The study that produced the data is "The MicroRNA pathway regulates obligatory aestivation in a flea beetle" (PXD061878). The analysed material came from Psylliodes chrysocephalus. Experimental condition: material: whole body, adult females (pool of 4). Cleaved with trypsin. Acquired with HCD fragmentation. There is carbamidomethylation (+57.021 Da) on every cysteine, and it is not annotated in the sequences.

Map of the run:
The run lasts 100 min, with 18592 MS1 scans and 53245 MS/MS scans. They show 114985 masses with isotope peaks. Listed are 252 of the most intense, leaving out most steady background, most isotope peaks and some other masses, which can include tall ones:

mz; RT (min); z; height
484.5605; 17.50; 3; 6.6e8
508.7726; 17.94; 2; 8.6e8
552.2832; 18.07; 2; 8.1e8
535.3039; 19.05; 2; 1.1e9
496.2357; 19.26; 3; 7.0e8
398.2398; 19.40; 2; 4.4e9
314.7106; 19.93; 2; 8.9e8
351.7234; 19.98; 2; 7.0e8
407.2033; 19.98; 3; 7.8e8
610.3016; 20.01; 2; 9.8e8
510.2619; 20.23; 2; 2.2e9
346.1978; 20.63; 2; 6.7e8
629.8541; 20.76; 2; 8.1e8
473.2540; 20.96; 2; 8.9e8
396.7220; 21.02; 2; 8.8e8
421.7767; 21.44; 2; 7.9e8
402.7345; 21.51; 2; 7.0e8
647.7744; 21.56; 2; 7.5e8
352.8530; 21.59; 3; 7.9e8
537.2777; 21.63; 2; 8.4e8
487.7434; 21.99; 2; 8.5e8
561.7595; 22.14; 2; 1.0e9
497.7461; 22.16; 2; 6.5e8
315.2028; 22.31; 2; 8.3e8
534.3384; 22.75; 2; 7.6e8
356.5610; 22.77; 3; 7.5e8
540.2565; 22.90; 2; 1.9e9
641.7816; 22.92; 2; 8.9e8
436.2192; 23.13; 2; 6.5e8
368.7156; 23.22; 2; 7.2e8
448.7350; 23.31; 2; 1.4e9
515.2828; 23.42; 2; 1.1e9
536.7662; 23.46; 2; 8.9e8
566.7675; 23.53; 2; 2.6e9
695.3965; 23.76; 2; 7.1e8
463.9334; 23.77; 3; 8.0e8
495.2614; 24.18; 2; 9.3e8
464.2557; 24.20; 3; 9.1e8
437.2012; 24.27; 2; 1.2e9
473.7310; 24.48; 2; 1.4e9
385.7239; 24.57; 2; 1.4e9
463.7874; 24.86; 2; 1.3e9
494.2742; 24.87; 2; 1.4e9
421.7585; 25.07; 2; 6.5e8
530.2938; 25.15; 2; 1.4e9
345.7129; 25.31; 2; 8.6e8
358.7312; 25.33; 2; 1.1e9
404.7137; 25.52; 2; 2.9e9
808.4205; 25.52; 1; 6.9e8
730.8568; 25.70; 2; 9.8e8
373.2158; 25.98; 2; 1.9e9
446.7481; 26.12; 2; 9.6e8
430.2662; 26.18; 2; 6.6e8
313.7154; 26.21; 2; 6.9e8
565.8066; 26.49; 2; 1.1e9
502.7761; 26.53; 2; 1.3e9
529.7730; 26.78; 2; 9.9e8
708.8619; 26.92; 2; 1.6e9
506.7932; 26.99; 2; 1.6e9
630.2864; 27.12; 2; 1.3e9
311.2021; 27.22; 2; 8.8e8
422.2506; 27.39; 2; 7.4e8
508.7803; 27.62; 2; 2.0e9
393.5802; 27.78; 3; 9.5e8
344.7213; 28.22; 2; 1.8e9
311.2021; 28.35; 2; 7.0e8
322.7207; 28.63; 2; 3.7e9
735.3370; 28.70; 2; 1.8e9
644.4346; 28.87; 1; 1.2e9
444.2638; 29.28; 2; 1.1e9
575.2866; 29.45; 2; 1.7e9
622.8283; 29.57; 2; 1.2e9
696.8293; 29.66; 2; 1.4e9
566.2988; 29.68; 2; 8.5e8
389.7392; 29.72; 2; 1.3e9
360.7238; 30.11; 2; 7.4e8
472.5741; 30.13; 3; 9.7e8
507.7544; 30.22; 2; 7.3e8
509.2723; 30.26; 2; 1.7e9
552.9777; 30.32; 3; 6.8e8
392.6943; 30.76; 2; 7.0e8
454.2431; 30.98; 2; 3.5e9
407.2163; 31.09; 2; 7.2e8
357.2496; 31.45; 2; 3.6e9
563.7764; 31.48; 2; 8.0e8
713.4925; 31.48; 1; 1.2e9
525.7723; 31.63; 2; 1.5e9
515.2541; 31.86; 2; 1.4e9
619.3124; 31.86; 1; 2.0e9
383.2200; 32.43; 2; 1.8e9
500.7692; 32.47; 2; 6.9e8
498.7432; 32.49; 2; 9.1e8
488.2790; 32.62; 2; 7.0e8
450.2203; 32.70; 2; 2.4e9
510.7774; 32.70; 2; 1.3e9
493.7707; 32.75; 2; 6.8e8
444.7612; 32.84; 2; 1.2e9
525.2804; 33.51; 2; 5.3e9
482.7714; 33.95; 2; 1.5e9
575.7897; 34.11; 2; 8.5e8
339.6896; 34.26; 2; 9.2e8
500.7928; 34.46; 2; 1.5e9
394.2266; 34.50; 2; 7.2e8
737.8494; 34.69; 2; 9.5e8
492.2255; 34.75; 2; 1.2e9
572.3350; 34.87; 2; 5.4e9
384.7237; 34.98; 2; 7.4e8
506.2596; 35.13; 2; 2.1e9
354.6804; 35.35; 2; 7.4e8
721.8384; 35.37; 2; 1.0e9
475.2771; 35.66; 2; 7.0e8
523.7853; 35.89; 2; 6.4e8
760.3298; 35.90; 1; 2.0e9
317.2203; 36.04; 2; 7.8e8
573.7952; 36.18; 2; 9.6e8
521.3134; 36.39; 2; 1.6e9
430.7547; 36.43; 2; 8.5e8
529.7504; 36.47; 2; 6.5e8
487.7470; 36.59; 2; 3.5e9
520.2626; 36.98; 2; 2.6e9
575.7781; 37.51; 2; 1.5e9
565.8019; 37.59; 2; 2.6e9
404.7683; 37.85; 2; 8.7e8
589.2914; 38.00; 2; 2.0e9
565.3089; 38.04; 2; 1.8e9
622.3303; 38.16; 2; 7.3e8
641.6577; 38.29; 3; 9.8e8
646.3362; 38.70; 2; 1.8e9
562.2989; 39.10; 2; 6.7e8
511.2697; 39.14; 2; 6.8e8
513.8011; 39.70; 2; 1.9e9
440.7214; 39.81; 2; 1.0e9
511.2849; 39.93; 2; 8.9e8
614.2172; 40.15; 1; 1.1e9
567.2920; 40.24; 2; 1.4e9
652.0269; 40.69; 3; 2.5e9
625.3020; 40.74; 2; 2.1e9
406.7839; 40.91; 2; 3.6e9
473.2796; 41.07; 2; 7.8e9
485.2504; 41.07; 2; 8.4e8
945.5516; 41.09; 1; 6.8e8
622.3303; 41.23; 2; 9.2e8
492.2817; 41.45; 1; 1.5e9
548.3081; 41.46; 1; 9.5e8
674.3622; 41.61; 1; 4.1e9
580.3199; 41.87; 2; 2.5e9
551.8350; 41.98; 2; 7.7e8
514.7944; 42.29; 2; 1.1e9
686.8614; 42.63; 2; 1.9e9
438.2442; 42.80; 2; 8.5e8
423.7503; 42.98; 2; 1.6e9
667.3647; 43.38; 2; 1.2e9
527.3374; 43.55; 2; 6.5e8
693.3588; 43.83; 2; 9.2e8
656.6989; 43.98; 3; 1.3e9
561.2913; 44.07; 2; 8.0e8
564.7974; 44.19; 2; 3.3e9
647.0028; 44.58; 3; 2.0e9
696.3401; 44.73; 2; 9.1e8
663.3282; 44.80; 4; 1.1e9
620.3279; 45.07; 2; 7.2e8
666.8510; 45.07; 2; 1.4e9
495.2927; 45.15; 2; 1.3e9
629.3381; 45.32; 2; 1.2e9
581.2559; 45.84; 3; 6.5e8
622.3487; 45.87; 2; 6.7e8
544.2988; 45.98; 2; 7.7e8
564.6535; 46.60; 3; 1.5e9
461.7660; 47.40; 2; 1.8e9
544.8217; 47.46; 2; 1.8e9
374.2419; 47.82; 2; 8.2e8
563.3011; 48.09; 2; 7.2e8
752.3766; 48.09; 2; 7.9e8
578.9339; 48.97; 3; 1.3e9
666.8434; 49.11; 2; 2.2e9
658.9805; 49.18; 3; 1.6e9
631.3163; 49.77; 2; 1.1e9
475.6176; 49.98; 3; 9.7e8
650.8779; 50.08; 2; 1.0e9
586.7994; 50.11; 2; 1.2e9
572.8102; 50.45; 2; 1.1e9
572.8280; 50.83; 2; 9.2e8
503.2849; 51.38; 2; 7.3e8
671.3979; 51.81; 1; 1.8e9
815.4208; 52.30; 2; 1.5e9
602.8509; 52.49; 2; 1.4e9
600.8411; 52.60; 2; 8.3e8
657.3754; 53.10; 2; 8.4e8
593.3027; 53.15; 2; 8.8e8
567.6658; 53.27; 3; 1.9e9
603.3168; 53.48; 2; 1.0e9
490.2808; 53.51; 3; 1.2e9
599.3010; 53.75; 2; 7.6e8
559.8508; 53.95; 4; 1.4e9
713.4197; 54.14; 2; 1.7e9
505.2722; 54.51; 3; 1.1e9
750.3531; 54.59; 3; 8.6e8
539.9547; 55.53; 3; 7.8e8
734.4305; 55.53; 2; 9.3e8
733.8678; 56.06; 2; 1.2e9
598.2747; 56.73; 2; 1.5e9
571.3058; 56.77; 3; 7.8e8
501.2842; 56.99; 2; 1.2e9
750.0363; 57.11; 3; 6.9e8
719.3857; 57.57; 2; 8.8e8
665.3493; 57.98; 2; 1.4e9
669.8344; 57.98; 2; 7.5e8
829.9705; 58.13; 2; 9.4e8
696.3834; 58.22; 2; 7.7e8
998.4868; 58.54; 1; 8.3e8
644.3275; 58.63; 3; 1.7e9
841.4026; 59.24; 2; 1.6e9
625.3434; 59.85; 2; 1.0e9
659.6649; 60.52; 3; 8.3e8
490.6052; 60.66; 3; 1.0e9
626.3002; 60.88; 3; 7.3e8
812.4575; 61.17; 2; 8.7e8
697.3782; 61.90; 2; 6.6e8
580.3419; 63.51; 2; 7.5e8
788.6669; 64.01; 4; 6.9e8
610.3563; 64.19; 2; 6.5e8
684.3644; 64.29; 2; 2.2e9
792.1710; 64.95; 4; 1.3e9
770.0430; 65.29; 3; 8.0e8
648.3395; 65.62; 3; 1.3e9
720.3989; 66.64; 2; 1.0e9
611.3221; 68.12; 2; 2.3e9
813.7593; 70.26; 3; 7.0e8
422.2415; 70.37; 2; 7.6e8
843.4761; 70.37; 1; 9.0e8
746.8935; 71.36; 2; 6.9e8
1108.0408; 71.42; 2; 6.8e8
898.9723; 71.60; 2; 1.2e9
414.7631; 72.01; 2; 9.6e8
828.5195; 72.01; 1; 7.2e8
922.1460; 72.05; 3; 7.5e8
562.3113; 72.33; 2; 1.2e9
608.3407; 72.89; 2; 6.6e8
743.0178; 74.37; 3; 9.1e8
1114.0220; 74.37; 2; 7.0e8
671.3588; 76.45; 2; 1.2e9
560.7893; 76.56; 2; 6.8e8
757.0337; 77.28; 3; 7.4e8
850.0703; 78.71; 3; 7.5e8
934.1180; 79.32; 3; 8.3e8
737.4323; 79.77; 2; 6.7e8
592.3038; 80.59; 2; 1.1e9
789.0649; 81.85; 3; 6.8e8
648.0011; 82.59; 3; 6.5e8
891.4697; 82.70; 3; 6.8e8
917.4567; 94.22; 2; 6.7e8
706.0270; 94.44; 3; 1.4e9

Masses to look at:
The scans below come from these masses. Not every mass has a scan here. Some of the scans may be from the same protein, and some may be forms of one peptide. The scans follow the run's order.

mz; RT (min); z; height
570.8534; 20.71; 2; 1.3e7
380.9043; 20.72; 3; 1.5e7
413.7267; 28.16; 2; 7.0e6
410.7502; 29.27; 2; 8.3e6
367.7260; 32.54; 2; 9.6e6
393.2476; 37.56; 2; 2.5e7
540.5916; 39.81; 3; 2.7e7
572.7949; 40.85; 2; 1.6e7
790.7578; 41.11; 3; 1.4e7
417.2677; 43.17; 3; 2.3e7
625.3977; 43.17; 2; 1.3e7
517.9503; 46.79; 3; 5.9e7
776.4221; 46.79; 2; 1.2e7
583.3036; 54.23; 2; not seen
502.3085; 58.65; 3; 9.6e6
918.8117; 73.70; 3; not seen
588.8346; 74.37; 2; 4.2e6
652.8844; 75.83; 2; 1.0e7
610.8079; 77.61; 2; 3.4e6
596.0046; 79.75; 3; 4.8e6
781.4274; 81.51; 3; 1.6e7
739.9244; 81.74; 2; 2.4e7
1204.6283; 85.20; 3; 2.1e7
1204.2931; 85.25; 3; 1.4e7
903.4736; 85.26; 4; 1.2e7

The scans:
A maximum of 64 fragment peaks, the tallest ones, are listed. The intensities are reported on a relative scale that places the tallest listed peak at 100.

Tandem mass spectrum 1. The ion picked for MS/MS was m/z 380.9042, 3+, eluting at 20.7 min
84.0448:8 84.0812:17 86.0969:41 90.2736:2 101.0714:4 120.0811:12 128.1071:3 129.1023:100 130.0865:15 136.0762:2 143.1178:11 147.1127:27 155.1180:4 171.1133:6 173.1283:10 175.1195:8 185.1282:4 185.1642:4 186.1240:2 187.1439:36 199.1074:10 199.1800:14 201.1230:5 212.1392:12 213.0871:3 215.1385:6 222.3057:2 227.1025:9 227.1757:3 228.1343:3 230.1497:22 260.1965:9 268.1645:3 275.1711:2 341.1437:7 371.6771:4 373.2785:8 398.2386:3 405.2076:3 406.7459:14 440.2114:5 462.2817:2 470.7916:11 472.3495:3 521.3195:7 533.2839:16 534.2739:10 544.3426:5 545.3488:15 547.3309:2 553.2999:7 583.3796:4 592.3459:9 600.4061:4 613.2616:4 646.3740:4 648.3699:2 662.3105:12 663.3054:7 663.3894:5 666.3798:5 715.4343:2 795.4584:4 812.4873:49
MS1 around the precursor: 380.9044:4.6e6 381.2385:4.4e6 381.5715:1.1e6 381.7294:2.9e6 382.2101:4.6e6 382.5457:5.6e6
First choice: VTKPDQVLIK
Reliability: 0.99
From: Enoyl reductase (ER) domain-containing protein (PSYICH_LOCUS8533, A0A9P0CY39)
What each peak is: 84.04: Imm-Q-NH3, 84.08: Imm-K-NH3, 86.10: Imm-L/I, 101.07: Imm-Q, 129.10: y(1)-H2O, 130.09: y(1)-NH3, 147.11: y(1), 173.13: a(2), 187.14: y(3) 2+, 201.12: b(2), 260.20: y(2), 341.14: internal PDQ, 373.28: y(3), 406.75: y(7) 2+, 440.21: internal PDQV, 462.28: y(8)-NH3 2+, 470.79: y(8) 2+, 472.35: y(4), 521.32: y(9) 2+, 553.30: internal PDQVL, 583.38: y(5)-NH3, 600.41: y(5), 666.38: internal PDQVLI, 715.43: y(6), 795.46: y(7)-NH3, 812.49: y(7)

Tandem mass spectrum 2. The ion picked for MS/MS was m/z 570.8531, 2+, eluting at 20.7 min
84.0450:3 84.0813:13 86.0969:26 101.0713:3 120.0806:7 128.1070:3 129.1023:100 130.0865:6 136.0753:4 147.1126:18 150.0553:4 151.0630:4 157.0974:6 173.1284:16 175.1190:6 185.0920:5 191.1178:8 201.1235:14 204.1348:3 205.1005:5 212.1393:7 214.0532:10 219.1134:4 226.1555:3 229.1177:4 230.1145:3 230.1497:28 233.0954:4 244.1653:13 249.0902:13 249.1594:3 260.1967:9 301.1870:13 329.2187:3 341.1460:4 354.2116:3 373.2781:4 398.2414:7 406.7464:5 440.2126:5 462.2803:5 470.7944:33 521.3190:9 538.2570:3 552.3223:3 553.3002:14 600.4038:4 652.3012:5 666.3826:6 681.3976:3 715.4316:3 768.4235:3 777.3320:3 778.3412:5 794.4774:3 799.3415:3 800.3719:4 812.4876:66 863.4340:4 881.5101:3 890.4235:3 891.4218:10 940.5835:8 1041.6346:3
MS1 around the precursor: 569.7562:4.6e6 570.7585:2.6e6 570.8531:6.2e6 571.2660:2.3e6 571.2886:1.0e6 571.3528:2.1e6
Same neutral mass as scan 1, at another charge and at about the same time. Shared peaks include scan 1's y(2), y(3), y(5), y(6), y(7), y(7) 2+, y(8) 2+ and y(9) 2+.
First choice: VTKPDQVLIK
Reliability: 0.99
From: Enoyl reductase (ER) domain-containing protein (PSYICH_LOCUS8533, A0A9P0CY39)
What each peak is: 84.05: Imm-Q-NH3, 84.08: Imm-K-NH3, 86.10: Imm-L/I, 101.07: Imm-Q, 129.10: y(1)-H2O, 130.09: y(1)-NH3, 147.11: y(1), 173.13: a(2), 201.12: b(2), 212.14: internal TK-H2O, 226.16: internal KP, 230.15: internal TK, 260.20: y(2), 329.22: b(3), 341.15: internal PDQ, 373.28: y(3), 406.75: y(7) 2+, 440.21: internal PDQV, 462.28: y(8)-NH3 2+, 470.79: y(8) 2+, 521.32: y(9) 2+, 553.30: internal PDQVL, 600.40: y(5), 666.38: internal PDQVLI, 715.43: y(6), 768.42: b(7), 794.48: y(7)-H2O, 812.49: y(7), 881.51: b(8), 940.58: y(8), 1041.63: y(9)

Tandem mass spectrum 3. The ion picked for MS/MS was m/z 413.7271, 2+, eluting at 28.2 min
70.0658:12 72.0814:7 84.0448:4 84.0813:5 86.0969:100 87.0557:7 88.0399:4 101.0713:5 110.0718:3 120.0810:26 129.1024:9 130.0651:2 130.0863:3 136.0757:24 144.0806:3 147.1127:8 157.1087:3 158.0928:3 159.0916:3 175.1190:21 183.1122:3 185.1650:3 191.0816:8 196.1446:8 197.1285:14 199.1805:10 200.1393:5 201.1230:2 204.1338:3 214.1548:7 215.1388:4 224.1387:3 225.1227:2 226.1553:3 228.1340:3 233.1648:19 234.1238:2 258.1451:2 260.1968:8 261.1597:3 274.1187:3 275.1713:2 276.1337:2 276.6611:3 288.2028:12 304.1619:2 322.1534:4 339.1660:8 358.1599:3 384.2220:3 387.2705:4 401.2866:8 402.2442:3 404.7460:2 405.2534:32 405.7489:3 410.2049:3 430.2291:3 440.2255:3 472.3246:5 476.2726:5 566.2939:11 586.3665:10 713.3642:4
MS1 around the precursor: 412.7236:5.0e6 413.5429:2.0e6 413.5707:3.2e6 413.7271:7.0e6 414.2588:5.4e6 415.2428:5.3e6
First choice: LFGSFQK
Reliability: 0.45
From: ZP domain-containing protein (PSYICH_LOCUS11444, A0A9P0D5U5), if the peptide is right
What each peak is: 84.04: Imm-Q-NH3, 84.08: Imm-K-NH3, 86.10: Imm-L/I, 101.07: Imm-Q, 120.08: Imm-F, 129.10: y(1)-H2O, 130.09: y(1)-NH3, 147.11: y(1), 233.16: a(2), 258.15: y(2)-NH3, 261.16: b(2), 275.17: y(2), 566.29: y(5), 713.36: y(6)

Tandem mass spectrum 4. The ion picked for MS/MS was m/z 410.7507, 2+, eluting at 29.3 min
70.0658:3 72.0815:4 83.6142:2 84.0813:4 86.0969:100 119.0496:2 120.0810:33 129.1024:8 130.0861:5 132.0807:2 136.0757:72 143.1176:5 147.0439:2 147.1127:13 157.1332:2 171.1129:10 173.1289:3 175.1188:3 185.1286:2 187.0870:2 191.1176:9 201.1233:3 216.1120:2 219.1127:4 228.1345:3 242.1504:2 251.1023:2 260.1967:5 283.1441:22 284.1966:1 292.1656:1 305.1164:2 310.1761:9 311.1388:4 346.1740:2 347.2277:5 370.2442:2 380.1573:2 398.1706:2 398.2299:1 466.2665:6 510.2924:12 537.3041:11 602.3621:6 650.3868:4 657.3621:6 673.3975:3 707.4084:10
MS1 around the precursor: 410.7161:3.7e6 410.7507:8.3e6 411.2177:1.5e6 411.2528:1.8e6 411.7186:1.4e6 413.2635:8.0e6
First choice: LGIAGVYK
Reliability: 0.99
From: Ubiquinone biosynthesis protein (PSYICH_LOCUS2967, A0A9P0G906)
What each peak is: 72.08: Imm-V, 84.08: Imm-K-NH3, 86.10: Imm-L/I, 129.10: y(1)-H2O, 130.09: y(1)-NH3, 136.08: Imm-Y, 143.12: a(2), 147.11: y(1), 157.13: internal IA-CO, 171.11: b(2), 185.13: internal IA, 228.13: internal AGV, 242.15: internal GIA, 284.20: b(3), 292.17: y(2)-H2O, 310.18: y(2), 466.27: y(4), 537.30: y(5), 650.39: y(6), 707.41: y(7)

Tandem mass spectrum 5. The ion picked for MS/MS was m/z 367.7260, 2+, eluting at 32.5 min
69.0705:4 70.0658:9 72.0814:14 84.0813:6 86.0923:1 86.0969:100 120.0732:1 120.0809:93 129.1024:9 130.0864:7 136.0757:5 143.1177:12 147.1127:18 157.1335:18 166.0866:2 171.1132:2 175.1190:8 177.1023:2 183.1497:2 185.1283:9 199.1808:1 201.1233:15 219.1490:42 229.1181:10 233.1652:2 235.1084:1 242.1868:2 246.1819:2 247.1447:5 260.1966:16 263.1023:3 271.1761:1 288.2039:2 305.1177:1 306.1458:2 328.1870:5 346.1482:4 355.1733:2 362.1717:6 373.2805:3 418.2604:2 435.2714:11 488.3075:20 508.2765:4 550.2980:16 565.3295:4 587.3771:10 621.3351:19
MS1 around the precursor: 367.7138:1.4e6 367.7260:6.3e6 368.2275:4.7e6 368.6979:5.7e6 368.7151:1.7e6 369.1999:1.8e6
First choice: not identified

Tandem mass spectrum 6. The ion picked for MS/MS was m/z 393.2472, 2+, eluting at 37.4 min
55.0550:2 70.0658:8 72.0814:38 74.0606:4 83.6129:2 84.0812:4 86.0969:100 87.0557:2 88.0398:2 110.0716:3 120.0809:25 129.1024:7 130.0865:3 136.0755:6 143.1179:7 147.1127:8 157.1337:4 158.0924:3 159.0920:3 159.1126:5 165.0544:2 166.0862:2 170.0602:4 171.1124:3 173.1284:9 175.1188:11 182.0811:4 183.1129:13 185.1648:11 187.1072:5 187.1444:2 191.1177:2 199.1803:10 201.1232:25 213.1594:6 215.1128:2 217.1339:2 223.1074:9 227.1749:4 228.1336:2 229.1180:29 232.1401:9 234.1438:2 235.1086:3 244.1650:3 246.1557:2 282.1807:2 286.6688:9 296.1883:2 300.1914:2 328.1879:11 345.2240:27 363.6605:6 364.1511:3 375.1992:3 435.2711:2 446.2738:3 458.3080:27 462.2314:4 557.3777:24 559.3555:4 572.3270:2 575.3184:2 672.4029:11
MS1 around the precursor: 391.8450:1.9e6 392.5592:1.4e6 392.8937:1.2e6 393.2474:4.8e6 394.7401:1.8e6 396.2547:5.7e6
First choice: LDVLLGR
Reliability: 0.99
From: ZP domain-containing protein (PSYICH_LOCUS11444, A0A9P0D5U5)
What each peak is: 72.08: Imm-V, 86.10: Imm-L/I, 88.04: Imm-D, 143.12: internal LG-CO, 158.09: y(1)-NH3, 171.11: internal LG, 175.12: y(1), 185.16: internal VL-CO, 199.18: internal LL-CO, 201.12: a(2), 213.16: internal VL, 215.11: y(2)-NH3, 227.17: internal LL, 229.12: b(2), 232.14: y(2), 300.19: a(3), 328.19: b(3), 345.22: y(3), 458.31: y(4), 557.38: y(5), 672.40: y(6)

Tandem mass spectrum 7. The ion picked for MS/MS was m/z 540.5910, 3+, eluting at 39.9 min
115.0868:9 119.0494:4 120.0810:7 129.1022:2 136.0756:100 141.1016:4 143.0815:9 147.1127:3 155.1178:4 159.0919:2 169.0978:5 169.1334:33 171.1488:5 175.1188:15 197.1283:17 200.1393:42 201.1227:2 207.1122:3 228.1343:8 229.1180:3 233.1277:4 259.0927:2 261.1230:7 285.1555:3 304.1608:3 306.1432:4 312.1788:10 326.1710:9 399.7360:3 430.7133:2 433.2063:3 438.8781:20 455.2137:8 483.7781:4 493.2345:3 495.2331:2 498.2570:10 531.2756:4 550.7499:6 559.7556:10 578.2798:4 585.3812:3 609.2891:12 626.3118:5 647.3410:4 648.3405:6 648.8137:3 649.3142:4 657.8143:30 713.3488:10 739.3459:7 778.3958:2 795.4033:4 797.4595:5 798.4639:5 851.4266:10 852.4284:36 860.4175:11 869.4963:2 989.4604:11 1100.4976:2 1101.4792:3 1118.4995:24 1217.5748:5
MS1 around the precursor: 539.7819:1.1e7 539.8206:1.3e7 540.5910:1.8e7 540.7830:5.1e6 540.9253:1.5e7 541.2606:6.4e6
First choice: unidentified

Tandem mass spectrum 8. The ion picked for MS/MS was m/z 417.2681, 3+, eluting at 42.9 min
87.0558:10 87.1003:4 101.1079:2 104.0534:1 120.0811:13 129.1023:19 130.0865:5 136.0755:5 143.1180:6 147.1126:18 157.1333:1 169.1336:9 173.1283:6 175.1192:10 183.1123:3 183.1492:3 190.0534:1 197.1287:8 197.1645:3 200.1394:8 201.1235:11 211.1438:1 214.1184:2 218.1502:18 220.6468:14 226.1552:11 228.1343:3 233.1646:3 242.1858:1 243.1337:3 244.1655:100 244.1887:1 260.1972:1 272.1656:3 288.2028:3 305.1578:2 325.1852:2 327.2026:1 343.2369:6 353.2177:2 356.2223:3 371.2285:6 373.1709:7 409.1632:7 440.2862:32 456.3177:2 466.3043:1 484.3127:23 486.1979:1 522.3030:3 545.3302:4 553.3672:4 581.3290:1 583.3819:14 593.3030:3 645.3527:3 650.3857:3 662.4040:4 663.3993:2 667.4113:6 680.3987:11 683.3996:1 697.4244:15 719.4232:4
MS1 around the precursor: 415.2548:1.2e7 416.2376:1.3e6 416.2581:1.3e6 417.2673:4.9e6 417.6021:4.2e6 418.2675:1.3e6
First choice: KLELVNLPVPK
Reliability: 0.99
From: Enoyl reductase (ER) domain-containing protein (PSYICH_LOCUS8533, A0A9P0CY39)
What each peak is: 87.06: Imm-N, 101.11: a(1), 129.10: y(1)-H2O, 130.09: y(1)-NH3, 147.11: y(1), 169.13: internal PV-CO, 183.15: internal LP-CO, 197.13: internal PV, 200.14: internal NL-CO, 211.14: internal LP, 214.12: internal VN, 220.65: y(4) 2+, 226.16: y(2)-H2O, 228.13: internal NL, 242.19: b(2), 243.13: internal LE, 244.17: y(2), 325.19: internal NLP, 327.20: internal LVN, 343.24: y(3), 353.22: b(3)-H2O, 371.23: b(3), 440.29: y(4), 456.32: a(4), 466.30: b(4)-H2O, 484.31: b(4), 553.37: y(5), 583.38: b(5), 650.39: y(6)-NH3, 667.41: y(6), 680.40: b(6)-NH3, 697.42: b(6)

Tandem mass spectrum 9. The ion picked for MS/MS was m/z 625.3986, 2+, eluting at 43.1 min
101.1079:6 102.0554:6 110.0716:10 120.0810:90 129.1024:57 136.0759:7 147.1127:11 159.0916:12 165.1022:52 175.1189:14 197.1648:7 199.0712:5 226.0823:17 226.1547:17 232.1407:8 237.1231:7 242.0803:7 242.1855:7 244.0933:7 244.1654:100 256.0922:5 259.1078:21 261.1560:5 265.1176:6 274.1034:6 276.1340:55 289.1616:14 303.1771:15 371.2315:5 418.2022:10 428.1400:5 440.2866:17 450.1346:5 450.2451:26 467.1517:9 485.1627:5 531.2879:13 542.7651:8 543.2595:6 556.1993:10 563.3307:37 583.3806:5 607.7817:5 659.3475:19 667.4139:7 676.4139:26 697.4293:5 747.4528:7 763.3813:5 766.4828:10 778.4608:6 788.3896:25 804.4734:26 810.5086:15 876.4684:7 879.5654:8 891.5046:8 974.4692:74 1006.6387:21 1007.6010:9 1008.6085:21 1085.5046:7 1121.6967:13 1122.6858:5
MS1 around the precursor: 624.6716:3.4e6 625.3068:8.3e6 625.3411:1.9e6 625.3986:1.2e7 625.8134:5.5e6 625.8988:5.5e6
The same neutral mass as scan 8, at another charge and at about the same time. The peaks in common include that scan's b(2), b(3), b(5), b(6), y(1), y(2), y(4) and y(6).
First choice: KLELVNLPVPK
Reliability: 0.99
From: Enoyl reductase (ER) domain-containing protein (PSYICH_LOCUS8533, A0A9P0CY39)
What each peak is: 101.11: a(1), 102.06: Imm-E, 129.10: y(1)-H2O, 147.11: y(1), 226.15: y(2)-H2O, 242.19: b(2), 244.17: y(2), 371.23: b(3), 440.29: y(4), 583.38: b(5), 667.41: y(6), 697.43: b(6), 766.48: y(7), 810.51: b(7), 879.57: y(8), 1006.64: b(9), 1008.61: y(9), 1121.70: y(10)

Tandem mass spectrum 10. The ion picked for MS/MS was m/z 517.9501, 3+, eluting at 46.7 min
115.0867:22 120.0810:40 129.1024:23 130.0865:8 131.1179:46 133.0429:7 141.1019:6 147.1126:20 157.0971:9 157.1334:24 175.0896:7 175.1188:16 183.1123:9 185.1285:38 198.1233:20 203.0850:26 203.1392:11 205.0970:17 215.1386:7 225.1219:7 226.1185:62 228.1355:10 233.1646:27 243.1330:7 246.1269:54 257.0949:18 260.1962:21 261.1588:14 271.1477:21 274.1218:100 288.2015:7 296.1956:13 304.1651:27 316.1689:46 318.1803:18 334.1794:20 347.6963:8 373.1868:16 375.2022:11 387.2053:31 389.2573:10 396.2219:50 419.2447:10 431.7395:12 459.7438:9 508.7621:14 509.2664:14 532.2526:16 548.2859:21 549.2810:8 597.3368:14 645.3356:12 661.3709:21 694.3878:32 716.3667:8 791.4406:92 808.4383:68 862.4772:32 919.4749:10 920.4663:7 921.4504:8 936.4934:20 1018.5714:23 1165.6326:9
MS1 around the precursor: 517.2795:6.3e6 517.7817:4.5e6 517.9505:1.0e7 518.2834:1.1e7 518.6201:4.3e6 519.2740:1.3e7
First choice: LCIFGVAPPHAEIK
Reliability: 0.99
From: Enoyl reductase (ER) domain-containing protein (PSYICH_LOCUS8533, A0A9P0CY39)
What each peak is: 120.08: Imm-F, 129.10: y(1)-H2O, 130.09: y(1)-NH3, 133.04: Imm-C(cam), 147.11: y(1), 228.14: internal GVA, 246.13: a(2), 260.20: y(2), 274.12: b(2), 304.17: internal FGV, 318.18: internal IFG, 347.70: y(6) 2+, 375.20: internal FGVA, 387.21: b(3), 396.22: y(7) 2+, 431.74: y(8) 2+, 532.25: internal PPHAE, 548.29: internal PHAEI, 597.34: y(5), 645.34: internal PPHAEI, 694.39: y(6), 791.44: y(7), 862.48: y(8), 1018.57: y(10), 1165.63: y(11)

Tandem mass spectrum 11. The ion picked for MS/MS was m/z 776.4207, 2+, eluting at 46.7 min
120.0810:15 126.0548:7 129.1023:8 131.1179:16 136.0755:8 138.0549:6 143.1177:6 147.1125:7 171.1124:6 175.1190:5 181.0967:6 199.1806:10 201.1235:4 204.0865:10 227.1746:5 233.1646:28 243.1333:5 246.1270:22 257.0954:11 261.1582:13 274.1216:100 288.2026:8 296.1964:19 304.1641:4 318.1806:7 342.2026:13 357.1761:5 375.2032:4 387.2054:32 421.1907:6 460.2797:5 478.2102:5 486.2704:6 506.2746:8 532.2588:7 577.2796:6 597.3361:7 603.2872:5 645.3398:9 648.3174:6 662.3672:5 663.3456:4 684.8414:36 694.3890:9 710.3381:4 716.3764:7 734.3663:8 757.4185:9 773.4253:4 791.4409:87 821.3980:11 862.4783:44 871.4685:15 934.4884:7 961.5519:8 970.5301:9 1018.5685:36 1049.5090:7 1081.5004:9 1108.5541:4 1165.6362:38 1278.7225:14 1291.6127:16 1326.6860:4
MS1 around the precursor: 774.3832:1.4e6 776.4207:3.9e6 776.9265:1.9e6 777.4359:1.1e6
Same neutral mass as scan 10, at another charge and at about the same time. The peaks in common include that scan's b(3), y(1), y(5), y(6), y(7), y(8), y(10) and y(11).
First choice: LCIFGVAPPHAEIK
Reliability: 0.99
From: Enoyl reductase (ER) domain-containing protein (PSYICH_LOCUS8533, A0A9P0CY39)
What each peak is: 120.08: Imm-F, 129.10: y(1)-H2O, 143.12: internal VA-CO, 147.11: y(1), 171.11: internal VA, 233.16: internal IF-CO, 243.13: internal EI, 246.13: a(2), 261.16: internal IF, 274.12: b(2), 304.16: internal FGV, 318.18: internal IFG, 375.20: internal FGVA, 387.21: b(3), 421.19: internal CIF, 460.28: y(4), 478.21: internal CIFG, 597.34: y(5), 645.34: internal PPHAEI, 694.39: y(6), 773.43: y(7)-H2O, 791.44: y(7), 862.48: y(8), 961.55: y(9), 1018.57: y(10), 1165.64: y(11), 1278.72: y(12)

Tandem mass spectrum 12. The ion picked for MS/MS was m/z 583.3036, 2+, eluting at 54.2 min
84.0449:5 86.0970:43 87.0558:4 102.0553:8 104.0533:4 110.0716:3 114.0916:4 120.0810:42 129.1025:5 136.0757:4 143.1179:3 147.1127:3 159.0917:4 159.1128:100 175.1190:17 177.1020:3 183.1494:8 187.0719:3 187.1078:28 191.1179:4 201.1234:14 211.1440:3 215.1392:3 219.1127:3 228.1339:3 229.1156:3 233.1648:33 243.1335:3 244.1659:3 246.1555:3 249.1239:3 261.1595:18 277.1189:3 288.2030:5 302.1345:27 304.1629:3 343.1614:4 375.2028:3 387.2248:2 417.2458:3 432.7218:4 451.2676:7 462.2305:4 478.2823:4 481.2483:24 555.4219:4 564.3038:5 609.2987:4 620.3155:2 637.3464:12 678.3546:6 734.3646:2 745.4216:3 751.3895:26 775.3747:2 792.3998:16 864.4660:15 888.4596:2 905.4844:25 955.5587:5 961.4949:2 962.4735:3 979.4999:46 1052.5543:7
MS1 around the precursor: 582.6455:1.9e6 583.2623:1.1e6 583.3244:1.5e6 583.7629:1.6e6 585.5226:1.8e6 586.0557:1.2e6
First choice: SVDINWYLR
Reliability: 0.99
From: Ubiquinone biosynthesis protein (PSYICH_LOCUS2967, A0A9P0G906)
What each peak is: 86.10: Imm-L/I, 87.06: Imm-N, 136.08: Imm-Y, 159.09: Imm-W, 159.11: a(2), 175.12: y(1), 187.11: b(2), 228.13: internal IN, 288.20: y(2), 302.13: b(3), 343.16: internal DIN, 451.27: y(3), 481.25: y(7)-H2O 2+, 620.32: y(4)-NH3, 637.35: y(4), 734.36: y(5)-NH3, 751.39: y(5), 864.47: y(6), 961.49: y(7)-H2O, 962.47: y(7)-NH3, 979.50: y(7)

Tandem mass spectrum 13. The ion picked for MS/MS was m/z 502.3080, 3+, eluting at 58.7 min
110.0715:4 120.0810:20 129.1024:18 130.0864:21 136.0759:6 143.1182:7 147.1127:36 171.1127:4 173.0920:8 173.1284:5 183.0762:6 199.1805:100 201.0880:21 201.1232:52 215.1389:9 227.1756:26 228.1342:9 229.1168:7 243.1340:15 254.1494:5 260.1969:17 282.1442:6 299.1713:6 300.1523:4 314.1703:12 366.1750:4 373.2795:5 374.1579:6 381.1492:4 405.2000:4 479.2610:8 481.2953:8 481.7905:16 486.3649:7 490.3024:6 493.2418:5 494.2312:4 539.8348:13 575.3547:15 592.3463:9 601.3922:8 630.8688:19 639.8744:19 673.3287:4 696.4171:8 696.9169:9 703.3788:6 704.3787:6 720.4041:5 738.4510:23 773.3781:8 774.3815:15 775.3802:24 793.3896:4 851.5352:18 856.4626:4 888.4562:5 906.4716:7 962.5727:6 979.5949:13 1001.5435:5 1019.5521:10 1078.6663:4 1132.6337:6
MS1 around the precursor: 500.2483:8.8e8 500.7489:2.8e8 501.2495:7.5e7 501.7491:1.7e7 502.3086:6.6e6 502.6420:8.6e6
First choice: LLEAVQLHDLLIK
Reliability: 0.99
From: Ubiquinone biosynthesis protein (PSYICH_LOCUS2967, A0A9P0G906)
What each peak is: 110.07: Imm-H, 129.10: y(1)-H2O, 130.09: y(1)-NH3, 143.12: internal AV-CO, 147.11: y(1), 171.11: internal AV, 173.09: internal EA-CO, 183.08: internal EA-H2O, 199.18: a(2), 201.09: internal EA, 201.12: internal DL-CO, 215.14: internal LE-CO, 227.18: b(2), 228.13: internal VQ, 229.12: internal DL, 243.13: internal LE, 260.20: y(2), 299.17: internal AVQ, 314.17: internal LEA, 366.18: internal LHD, 373.28: y(3), 479.26: internal LHDL, 481.30: y(8)-H2O 2+, 481.79: y(8)-NH3 2+, 486.36: y(4), 490.30: y(8) 2+, 539.83: y(9) 2+, 575.35: y(10) 2+, 601.39: y(5), 630.87: y(11)-H2O 2+, 639.87: y(11) 2+, 696.42: y(12) 2+, 696.92: y(12) 2+ M+1, 738.45: y(6), 851.54: y(7), 962.57: y(8)-NH3, 979.59: y(8), 1001.54: b(9)-H2O, 1019.55: b(9), 1078.67: y(9), 1132.63: b(10)

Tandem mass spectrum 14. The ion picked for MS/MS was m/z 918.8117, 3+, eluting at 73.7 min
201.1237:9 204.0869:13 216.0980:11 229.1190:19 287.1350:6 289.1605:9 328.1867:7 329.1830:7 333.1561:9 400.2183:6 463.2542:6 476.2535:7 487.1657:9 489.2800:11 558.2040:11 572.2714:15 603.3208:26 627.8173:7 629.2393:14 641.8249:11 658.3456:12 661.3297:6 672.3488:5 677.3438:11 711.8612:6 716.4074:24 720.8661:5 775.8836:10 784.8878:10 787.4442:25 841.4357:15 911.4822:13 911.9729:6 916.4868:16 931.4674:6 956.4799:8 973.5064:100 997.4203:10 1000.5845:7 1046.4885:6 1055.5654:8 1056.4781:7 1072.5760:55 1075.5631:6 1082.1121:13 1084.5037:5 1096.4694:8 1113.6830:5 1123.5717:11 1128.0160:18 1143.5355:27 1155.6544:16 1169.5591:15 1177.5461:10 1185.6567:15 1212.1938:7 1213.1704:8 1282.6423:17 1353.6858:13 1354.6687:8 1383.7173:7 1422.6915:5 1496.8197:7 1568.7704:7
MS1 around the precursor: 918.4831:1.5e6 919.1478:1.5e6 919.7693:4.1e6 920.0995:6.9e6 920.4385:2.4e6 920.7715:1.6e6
First choice: VEVFEGNHGSILASQLVGEAINSINR at M+1
Reliability: 0.99
From: Uncharacterized protein (PSYICH_LOCUS366, A0A9P0G6K5)
What each peak is: 201.12: a(2), 216.10: internal SQ, 229.12: b(2), 287.14: internal ASQ, 289.16: y(2), 328.19: b(3), 329.18: internal SQL, 400.22: internal LASQ, 489.28: y(4), 603.32: y(5), 641.82: b(12) 2+, 677.34: b(13) 2+, 711.86: b(14)-H2O 2+, 716.41: y(6), 720.87: b(14) 2+, 775.88: b(15)-H2O 2+, 784.89: b(15) 2+, 787.44: y(7), 841.44: b(16) 2+, 916.49: y(8), 956.48: y(9)-NH3, 973.51: y(9), 1056.48: b(10), 1072.58: y(10), 1075.56: y(21) 2+, 1169.56: b(11), 1185.66: y(11), 1282.64: b(12), 1353.69: b(13), 1383.72: y(13)-NH3, 1422.69: b(14)-H2O, 1568.77: b(15)

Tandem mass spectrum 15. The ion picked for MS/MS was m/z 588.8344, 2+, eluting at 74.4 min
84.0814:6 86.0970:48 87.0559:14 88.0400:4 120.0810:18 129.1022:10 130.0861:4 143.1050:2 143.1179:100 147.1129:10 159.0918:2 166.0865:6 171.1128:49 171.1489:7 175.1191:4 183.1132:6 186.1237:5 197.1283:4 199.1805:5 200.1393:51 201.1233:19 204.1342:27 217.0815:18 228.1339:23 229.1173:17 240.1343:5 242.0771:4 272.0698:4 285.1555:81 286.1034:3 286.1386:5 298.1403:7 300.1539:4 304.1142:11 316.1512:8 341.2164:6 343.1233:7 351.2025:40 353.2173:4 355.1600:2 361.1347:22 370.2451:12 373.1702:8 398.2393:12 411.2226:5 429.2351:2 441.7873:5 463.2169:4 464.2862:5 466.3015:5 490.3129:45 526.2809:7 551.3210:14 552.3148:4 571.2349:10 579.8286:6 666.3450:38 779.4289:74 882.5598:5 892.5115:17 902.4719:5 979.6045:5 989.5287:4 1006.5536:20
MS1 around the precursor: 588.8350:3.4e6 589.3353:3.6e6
First choice: GINIIDSIFGK
Reliability: 0.99
From: Uncharacterized protein (PSYICH_LOCUS366, A0A9P0G6K5)
What each peak is: 84.08: Imm-K-NH3, 86.10: Imm-L/I, 87.06: Imm-N, 88.04: Imm-D, 120.08: Imm-F, 129.10: y(1)-H2O, 130.09: y(1)-NH3, 143.12: a(2), 147.11: y(1), 171.11: b(2), 183.11: internal SI-H2O, 186.12: y(2)-H2O, 200.14: internal IN-CO, 201.12: internal SI, 204.13: y(2), 228.13: internal IN, 229.12: internal ID, 285.16: b(3), 298.14: internal IDS-H2O, 316.15: internal IDS, 341.22: internal INI, 351.20: y(3), 370.25: a(4), 398.24: b(4), 429.24: internal IIDS, 463.22: internal DSIF, 464.29: y(4), 551.32: y(5), 579.83: precursor-H2O 2+, 666.35: y(6), 779.43: y(7), 892.51: y(8), 989.53: y(9)-NH3, 1006.55: y(9)

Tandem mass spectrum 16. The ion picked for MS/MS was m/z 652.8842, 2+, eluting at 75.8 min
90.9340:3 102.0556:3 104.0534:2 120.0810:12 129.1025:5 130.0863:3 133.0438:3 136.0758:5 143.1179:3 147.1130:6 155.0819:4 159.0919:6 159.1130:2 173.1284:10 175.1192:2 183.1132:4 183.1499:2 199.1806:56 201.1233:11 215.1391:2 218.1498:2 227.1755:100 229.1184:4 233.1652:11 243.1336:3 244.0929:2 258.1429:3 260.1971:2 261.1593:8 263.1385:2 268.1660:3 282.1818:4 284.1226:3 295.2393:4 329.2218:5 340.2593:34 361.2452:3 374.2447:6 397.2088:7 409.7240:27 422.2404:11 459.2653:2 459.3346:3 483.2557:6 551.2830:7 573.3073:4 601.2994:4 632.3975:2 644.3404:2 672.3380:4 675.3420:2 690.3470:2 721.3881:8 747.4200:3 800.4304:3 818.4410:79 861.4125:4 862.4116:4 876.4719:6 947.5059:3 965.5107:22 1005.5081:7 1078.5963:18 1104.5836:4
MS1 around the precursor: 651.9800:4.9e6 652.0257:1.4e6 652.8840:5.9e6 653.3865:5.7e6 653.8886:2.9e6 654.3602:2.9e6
First choice: ILLFPGIEGFAK
Reliability: 0.99
From: Uncharacterized protein (PSYICH_LOCUS366, A0A9P0G6K5)
What each peak is: 102.06: Imm-E, 120.08: Imm-F, 129.10: y(1)-H2O, 130.09: y(1)-NH3, 147.11: y(1), 155.08: internal PG, 199.18: a(2), 201.12: y(2)-NH3, 215.14: internal IE-CO, 218.15: y(2), 227.18: b(2), 233.17: internal LF-CO, 243.13: internal IE, 261.16: internal LF, 268.17: internal PGI, 340.26: b(3), 374.24: internal LLF, 397.21: internal PGIE, 409.72: y(8) 2+, 422.24: y(4), 483.26: y(9) 2+, 551.28: y(5), 601.30: internal PGIEGF, 721.39: y(7), 800.43: y(8)-H2O, 818.44: y(8), 947.51: y(9)-H2O, 965.51: y(9), 1078.60: y(10)

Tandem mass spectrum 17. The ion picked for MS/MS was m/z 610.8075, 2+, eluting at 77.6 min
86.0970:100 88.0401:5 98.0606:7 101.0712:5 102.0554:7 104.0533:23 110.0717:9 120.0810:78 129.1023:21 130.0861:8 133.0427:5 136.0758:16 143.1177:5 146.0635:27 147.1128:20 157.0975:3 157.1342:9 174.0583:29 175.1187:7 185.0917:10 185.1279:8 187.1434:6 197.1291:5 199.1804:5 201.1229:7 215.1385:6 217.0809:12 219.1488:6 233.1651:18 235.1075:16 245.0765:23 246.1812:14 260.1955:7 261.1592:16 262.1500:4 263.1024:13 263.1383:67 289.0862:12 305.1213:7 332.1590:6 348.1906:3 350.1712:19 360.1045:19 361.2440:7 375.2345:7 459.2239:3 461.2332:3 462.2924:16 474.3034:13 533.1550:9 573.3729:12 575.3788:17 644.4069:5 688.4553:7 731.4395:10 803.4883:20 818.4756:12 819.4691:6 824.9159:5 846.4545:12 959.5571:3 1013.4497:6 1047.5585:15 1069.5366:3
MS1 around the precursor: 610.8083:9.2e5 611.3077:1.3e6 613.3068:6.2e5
First choice: (+42.01)-MDEDILTTLK
Reliability: 0.99
From: small monomeric GTPase (PSYICH_LOCUS874, A0A9P0G5K8)
What each peak is: 86.10: Imm-L/I, 88.04: Imm-D, 102.06: Imm-E, 104.05: Imm-M, 129.10: y(1)-H2O, 130.09: y(1)-NH3, 146.06: a(1), 147.11: y(1), 174.06: b(1), 260.20: y(2), 289.09: b(2), 360.10: internal DED, 361.24: y(3), 462.29: y(4), 533.16: b(4), 575.38: y(5), 688.46: y(6), 803.49: y(7), 1047.56: y(9)

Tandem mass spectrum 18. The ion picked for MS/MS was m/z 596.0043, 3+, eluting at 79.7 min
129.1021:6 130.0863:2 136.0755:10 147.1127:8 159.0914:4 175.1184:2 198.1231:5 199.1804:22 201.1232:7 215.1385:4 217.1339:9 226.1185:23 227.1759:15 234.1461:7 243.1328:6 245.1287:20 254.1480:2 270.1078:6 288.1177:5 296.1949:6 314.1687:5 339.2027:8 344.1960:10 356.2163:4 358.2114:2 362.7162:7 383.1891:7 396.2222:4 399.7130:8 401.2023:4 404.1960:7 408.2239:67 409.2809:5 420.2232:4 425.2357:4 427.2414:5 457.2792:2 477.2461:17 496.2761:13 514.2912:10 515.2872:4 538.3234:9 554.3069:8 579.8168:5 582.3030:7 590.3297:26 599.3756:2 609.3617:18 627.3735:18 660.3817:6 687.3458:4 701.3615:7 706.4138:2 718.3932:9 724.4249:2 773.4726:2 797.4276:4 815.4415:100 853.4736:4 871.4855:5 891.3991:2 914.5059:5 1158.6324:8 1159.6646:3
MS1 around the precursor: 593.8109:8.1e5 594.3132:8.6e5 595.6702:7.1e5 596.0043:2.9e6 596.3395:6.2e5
First choice: ILEASLPFVPQLGWSK at M+1
Reliability: 0.99
From: Ubiquinone biosynthesis protein (PSYICH_LOCUS2967, A0A9P0G906)
What each peak is: 129.10: y(1)-H2O, 130.09: y(1)-NH3, 147.11: y(1), 159.09: Imm-W, 198.12: internal PQ-CO, 199.18: a(2), 201.12: internal SL, 215.14: internal LE-CO, 217.13: internal PF-CO, 226.12: internal PQ, 227.18: b(2), 234.15: y(2), 243.13: internal LE, 245.13: internal PF, 270.11: internal EAS-H2O, 288.12: internal EAS, 314.17: internal LEA, 339.20: internal PQL, 344.20: internal PFV, 356.22: b(3), 358.21: internal LPF, 396.22: internal PQLG, 399.71: y(7)-NH3 2+, 401.20: internal LEAS, 408.22: y(7) 2+, 420.22: y(3), 457.28: internal LPFV, 477.25: y(4), 496.28: b(5)-H2O, 514.29: b(5), 579.82: y(10) 2+, 582.30: internal PQLGW, 590.33: y(5), 599.38: a(6), 609.36: b(6)-H2O, 627.37: b(6), 701.36: y(6)-NH3, 706.41: b(7)-H2O, 718.39: y(6), 724.42: b(7), 797.43: y(7)-H2O, 815.44: y(7), 853.47: b(8)-H2O, 871.49: b(8), 914.51: y(8), 1158.63: y(10)

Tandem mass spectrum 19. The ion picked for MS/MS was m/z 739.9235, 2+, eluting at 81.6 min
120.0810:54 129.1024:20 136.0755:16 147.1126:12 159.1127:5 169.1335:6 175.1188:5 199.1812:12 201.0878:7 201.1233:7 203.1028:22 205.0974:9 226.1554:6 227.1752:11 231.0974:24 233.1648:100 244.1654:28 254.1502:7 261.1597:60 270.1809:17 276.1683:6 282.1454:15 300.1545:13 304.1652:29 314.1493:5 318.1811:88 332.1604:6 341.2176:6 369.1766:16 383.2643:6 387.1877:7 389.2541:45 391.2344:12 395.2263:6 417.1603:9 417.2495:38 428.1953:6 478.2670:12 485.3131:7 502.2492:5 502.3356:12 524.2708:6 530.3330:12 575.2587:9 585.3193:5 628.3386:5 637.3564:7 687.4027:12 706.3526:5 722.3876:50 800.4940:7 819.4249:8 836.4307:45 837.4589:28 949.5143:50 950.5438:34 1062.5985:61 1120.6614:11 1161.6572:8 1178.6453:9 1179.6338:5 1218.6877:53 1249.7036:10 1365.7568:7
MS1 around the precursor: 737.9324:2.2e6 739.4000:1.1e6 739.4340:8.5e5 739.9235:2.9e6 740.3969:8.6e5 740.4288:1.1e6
First choice: IFGVLINPFSFPK
Reliability: 0.99
From: Enoyl reductase (ER) domain-containing protein (PSYICH_LOCUS8533, A0A9P0CY39)
What each peak is: 120.08: Imm-F, 129.10: y(1)-H2O, 147.11: y(1), 199.18: internal LI-CO, 205.10: internal FG, 226.16: y(2)-H2O, 227.18: internal LI, 233.16: a(2), 244.17: y(2), 261.16: b(2), 270.18: internal GVL, 304.17: internal FGV, 314.15: internal PFS-H2O, 318.18: b(3), 332.16: internal PFS, 341.22: internal LIN, 383.26: internal GVLI, 389.25: a(4), 391.23: y(3), 417.25: b(4), 478.27: y(4), 502.34: a(5), 530.33: b(5), 722.39: y(6), 836.43: y(7), 949.51: y(8), 1062.60: y(9), 1161.66: y(10), 1218.69: y(11), 1365.76: y(12)
Likely co-fragmented peptide: TEEGILSILETFK (2+), giving 231.10: b(2), 395.23: y(3), 417.16: b(4), 524.27: y(4), 637.36: y(5), 1120.66: y(10), 1249.70: y(11)

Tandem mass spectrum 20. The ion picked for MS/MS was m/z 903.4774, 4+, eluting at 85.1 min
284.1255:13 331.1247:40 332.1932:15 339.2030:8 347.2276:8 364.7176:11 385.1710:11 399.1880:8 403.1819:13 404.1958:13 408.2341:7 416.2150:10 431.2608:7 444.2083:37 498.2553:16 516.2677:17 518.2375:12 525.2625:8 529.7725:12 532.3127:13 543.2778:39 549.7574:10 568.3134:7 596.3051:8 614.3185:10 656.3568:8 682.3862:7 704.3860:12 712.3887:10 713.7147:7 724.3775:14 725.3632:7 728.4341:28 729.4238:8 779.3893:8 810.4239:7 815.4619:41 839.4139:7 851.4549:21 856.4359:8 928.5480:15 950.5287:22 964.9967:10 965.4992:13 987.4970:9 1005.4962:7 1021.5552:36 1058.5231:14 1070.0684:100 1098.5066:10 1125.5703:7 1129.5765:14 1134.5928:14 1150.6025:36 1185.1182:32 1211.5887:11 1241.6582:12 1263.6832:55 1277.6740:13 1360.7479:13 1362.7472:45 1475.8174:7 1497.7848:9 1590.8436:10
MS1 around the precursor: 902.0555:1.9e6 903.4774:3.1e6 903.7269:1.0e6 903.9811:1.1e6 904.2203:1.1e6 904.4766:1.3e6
First choice: VSDTITLEQAALTEPLSCLAHGFDIISPVTVGQK
Reliability: 0.90
From: Enoyl reductase (ER) domain-containing protein (PSYICH_LOCUS8533, A0A9P0CY39)
What each peak is: 284.13: b(3)-H2O, 332.19: y(3), 364.72: y(7) 2+, 385.17: b(4)-H2O, 403.18: b(4), 408.23: y(8) 2+, 431.26: y(4), 498.26: b(5)-H2O, 516.27: b(5), 532.31: y(5), 712.39: b(7)-H2O, 713.71: y(20) 3+, 728.43: y(7), 815.46: y(8), 928.55: y(9), 965.00: y(18) 2+, 965.50: y(18) 2+ M+1, 987.50: b(9), 1021.56: y(19) 2+, 1058.52: b(10), 1070.07: y(20) 2+, 1125.57: y(21)-H2O 2+, 1129.58: b(11), 1134.59: y(21) 2+, 1185.12: y(22) 2+, 1241.66: y(23) 2+, 1360.75: y(13), 1497.78: y(14)

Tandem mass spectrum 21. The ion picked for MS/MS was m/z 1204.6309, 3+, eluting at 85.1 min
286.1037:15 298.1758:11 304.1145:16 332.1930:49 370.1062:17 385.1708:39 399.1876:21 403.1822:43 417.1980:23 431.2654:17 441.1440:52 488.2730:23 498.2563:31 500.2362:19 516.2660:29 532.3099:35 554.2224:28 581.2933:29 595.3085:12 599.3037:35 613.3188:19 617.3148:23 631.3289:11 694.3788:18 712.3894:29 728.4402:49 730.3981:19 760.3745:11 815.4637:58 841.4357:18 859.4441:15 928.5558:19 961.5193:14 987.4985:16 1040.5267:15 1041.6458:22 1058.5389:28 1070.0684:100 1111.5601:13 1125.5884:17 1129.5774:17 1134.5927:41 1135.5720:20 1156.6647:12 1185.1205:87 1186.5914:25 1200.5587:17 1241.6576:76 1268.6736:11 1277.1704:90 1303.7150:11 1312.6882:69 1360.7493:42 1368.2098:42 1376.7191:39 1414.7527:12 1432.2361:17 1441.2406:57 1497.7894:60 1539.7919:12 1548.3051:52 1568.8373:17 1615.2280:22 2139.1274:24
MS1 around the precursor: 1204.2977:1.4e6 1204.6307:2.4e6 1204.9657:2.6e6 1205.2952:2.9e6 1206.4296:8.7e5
First choice: VSDTITLEQAALTEPLSCLAHGFDIISPVTVGQK at M+1
Reliability: 0.99
From: Enoyl reductase (ER) domain-containing protein (PSYICH_LOCUS8533, A0A9P0CY39)
What each peak is: 286.10: internal SDT-H2O, 298.18: internal PLS, 304.11: internal SDT, 332.19: y(3), 385.17: b(4)-H2O, 403.18: b(4), 417.20: internal SDTI, 431.27: y(4), 488.27: a(5), 498.26: b(5)-H2O, 516.27: b(5), 532.31: y(5), 599.30: b(6)-H2O, 617.31: b(6), 712.39: b(7)-H2O, 728.44: y(7), 730.40: b(7), 815.46: y(8), 841.44: b(8)-H2O, 859.44: b(8), 928.56: y(9), 987.50: b(9), 1040.53: b(10)-H2O, 1041.65: y(10), 1058.54: b(10), 1070.07: y(20) 2+, 1111.56: b(11)-H2O, 1125.59: y(21)-H2O 2+, 1129.58: b(11), 1134.59: y(21) 2+, 1156.66: y(11), 1185.12: y(22) 2+, 1241.66: y(23) 2+, 1268.67: y(24)-NH3 2+, 1277.17: y(24) 2+, 1303.72: y(12), 1312.69: y(25) 2+, 1360.75: y(13), 1368.21: y(26)-NH3 2+, 1376.72: y(26) 2+, 1432.24: y(27)-H2O 2+, 1441.24: y(27) 2+, 1497.79: y(14), 1539.79: y(29)-NH3 2+, 1548.31: y(29) 2+, 1568.84: y(15), 2139.13: y(20)

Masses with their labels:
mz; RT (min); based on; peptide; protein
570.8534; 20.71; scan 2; VTKPDQVLIK; Enoyl reductase (ER) domain-containing protein (A0A9P0CY39)
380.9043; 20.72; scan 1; VTKPDQVLIK; Enoyl reductase (ER) domain-containing protein (A0A9P0CY39)
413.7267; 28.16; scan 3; LFGSFQK (only a guess); ZP domain-containing protein (A0A9P0D5U5), if the peptide is right
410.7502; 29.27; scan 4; LGIAGVYK; Ubiquinone biosynthesis protein (A0A9P0G906)
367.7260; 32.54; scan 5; unknown; -
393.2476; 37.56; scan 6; LDVLLGR; ZP domain-containing protein (A0A9P0D5U5)
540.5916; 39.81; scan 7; unknown; -
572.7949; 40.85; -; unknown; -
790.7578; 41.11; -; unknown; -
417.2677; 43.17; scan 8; KLELVNLPVPK; Enoyl reductase (ER) domain-containing protein (A0A9P0CY39)
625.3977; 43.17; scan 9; KLELVNLPVPK; Enoyl reductase (ER) domain-containing protein (A0A9P0CY39)
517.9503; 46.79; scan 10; LCIFGVAPPHAEIK; Enoyl reductase (ER) domain-containing protein (A0A9P0CY39)
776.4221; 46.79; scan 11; LCIFGVAPPHAEIK; Enoyl reductase (ER) domain-containing protein (A0A9P0CY39)
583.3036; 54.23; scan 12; SVDINWYLR; Ubiquinone biosynthesis protein (A0A9P0G906)
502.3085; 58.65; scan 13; LLEAVQLHDLLIK; Ubiquinone biosynthesis protein (A0A9P0G906)
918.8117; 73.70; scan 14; VEVFEGNHGSILASQLVGEAINSINR at M+1; Uncharacterized protein (A0A9P0G6K5)
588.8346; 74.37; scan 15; GINIIDSIFGK; Uncharacterized protein (A0A9P0G6K5)
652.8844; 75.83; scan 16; ILLFPGIEGFAK; Uncharacterized protein (A0A9P0G6K5)
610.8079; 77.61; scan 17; (+42.01)-MDEDILTTLK; small monomeric GTPase (A0A9P0G5K8)
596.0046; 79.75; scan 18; ILEASLPFVPQLGWSK at M+1; Ubiquinone biosynthesis protein (A0A9P0G906)
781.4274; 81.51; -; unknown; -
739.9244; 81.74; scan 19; IFGVLINPFSFPK; Enoyl reductase (ER) domain-containing protein (A0A9P0CY39)
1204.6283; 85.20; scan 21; VSDTITLEQAALTEPLSCLAHGFDIISPVTVGQK at M+1; Enoyl reductase (ER) domain-containing protein (A0A9P0CY39)
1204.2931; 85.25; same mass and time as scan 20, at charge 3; VSDTITLEQAALTEPLSCLAHGFDIISPVTVGQK; Enoyl reductase (ER) domain-containing protein (A0A9P0CY39)
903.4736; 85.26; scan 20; VSDTITLEQAALTEPLSCLAHGFDIISPVTVGQK; Enoyl reductase (ER) domain-containing protein (A0A9P0CY39)

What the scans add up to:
- Scans 1, 2, 8, 9, 10, 11, 19, 20 and 21: 5 peptides of Enoyl reductase (ER) domain-containing protein (PSYICH_LOCUS8533, A0A9P0CY39). These scans cover residues 12-32, 137-170, 261-274 and 287-299 of its 346 residues.
- Scans 4, 12, 13 and 18: 4 peptides of Ubiquinone biosynthesis protein (PSYICH_LOCUS2967, A0A9P0G906). These scans cover residues 584-599, 713-721, 723-730 and 755-767 of its 796 residues.
- Scans 14, 15 and 16: 3 peptides of Uncharacterized protein (PSYICH_LOCUS366, A0A9P0G6K5). These scans cover residues 566-576, 2064-2075 and 2287-2312 of its 2318 residues.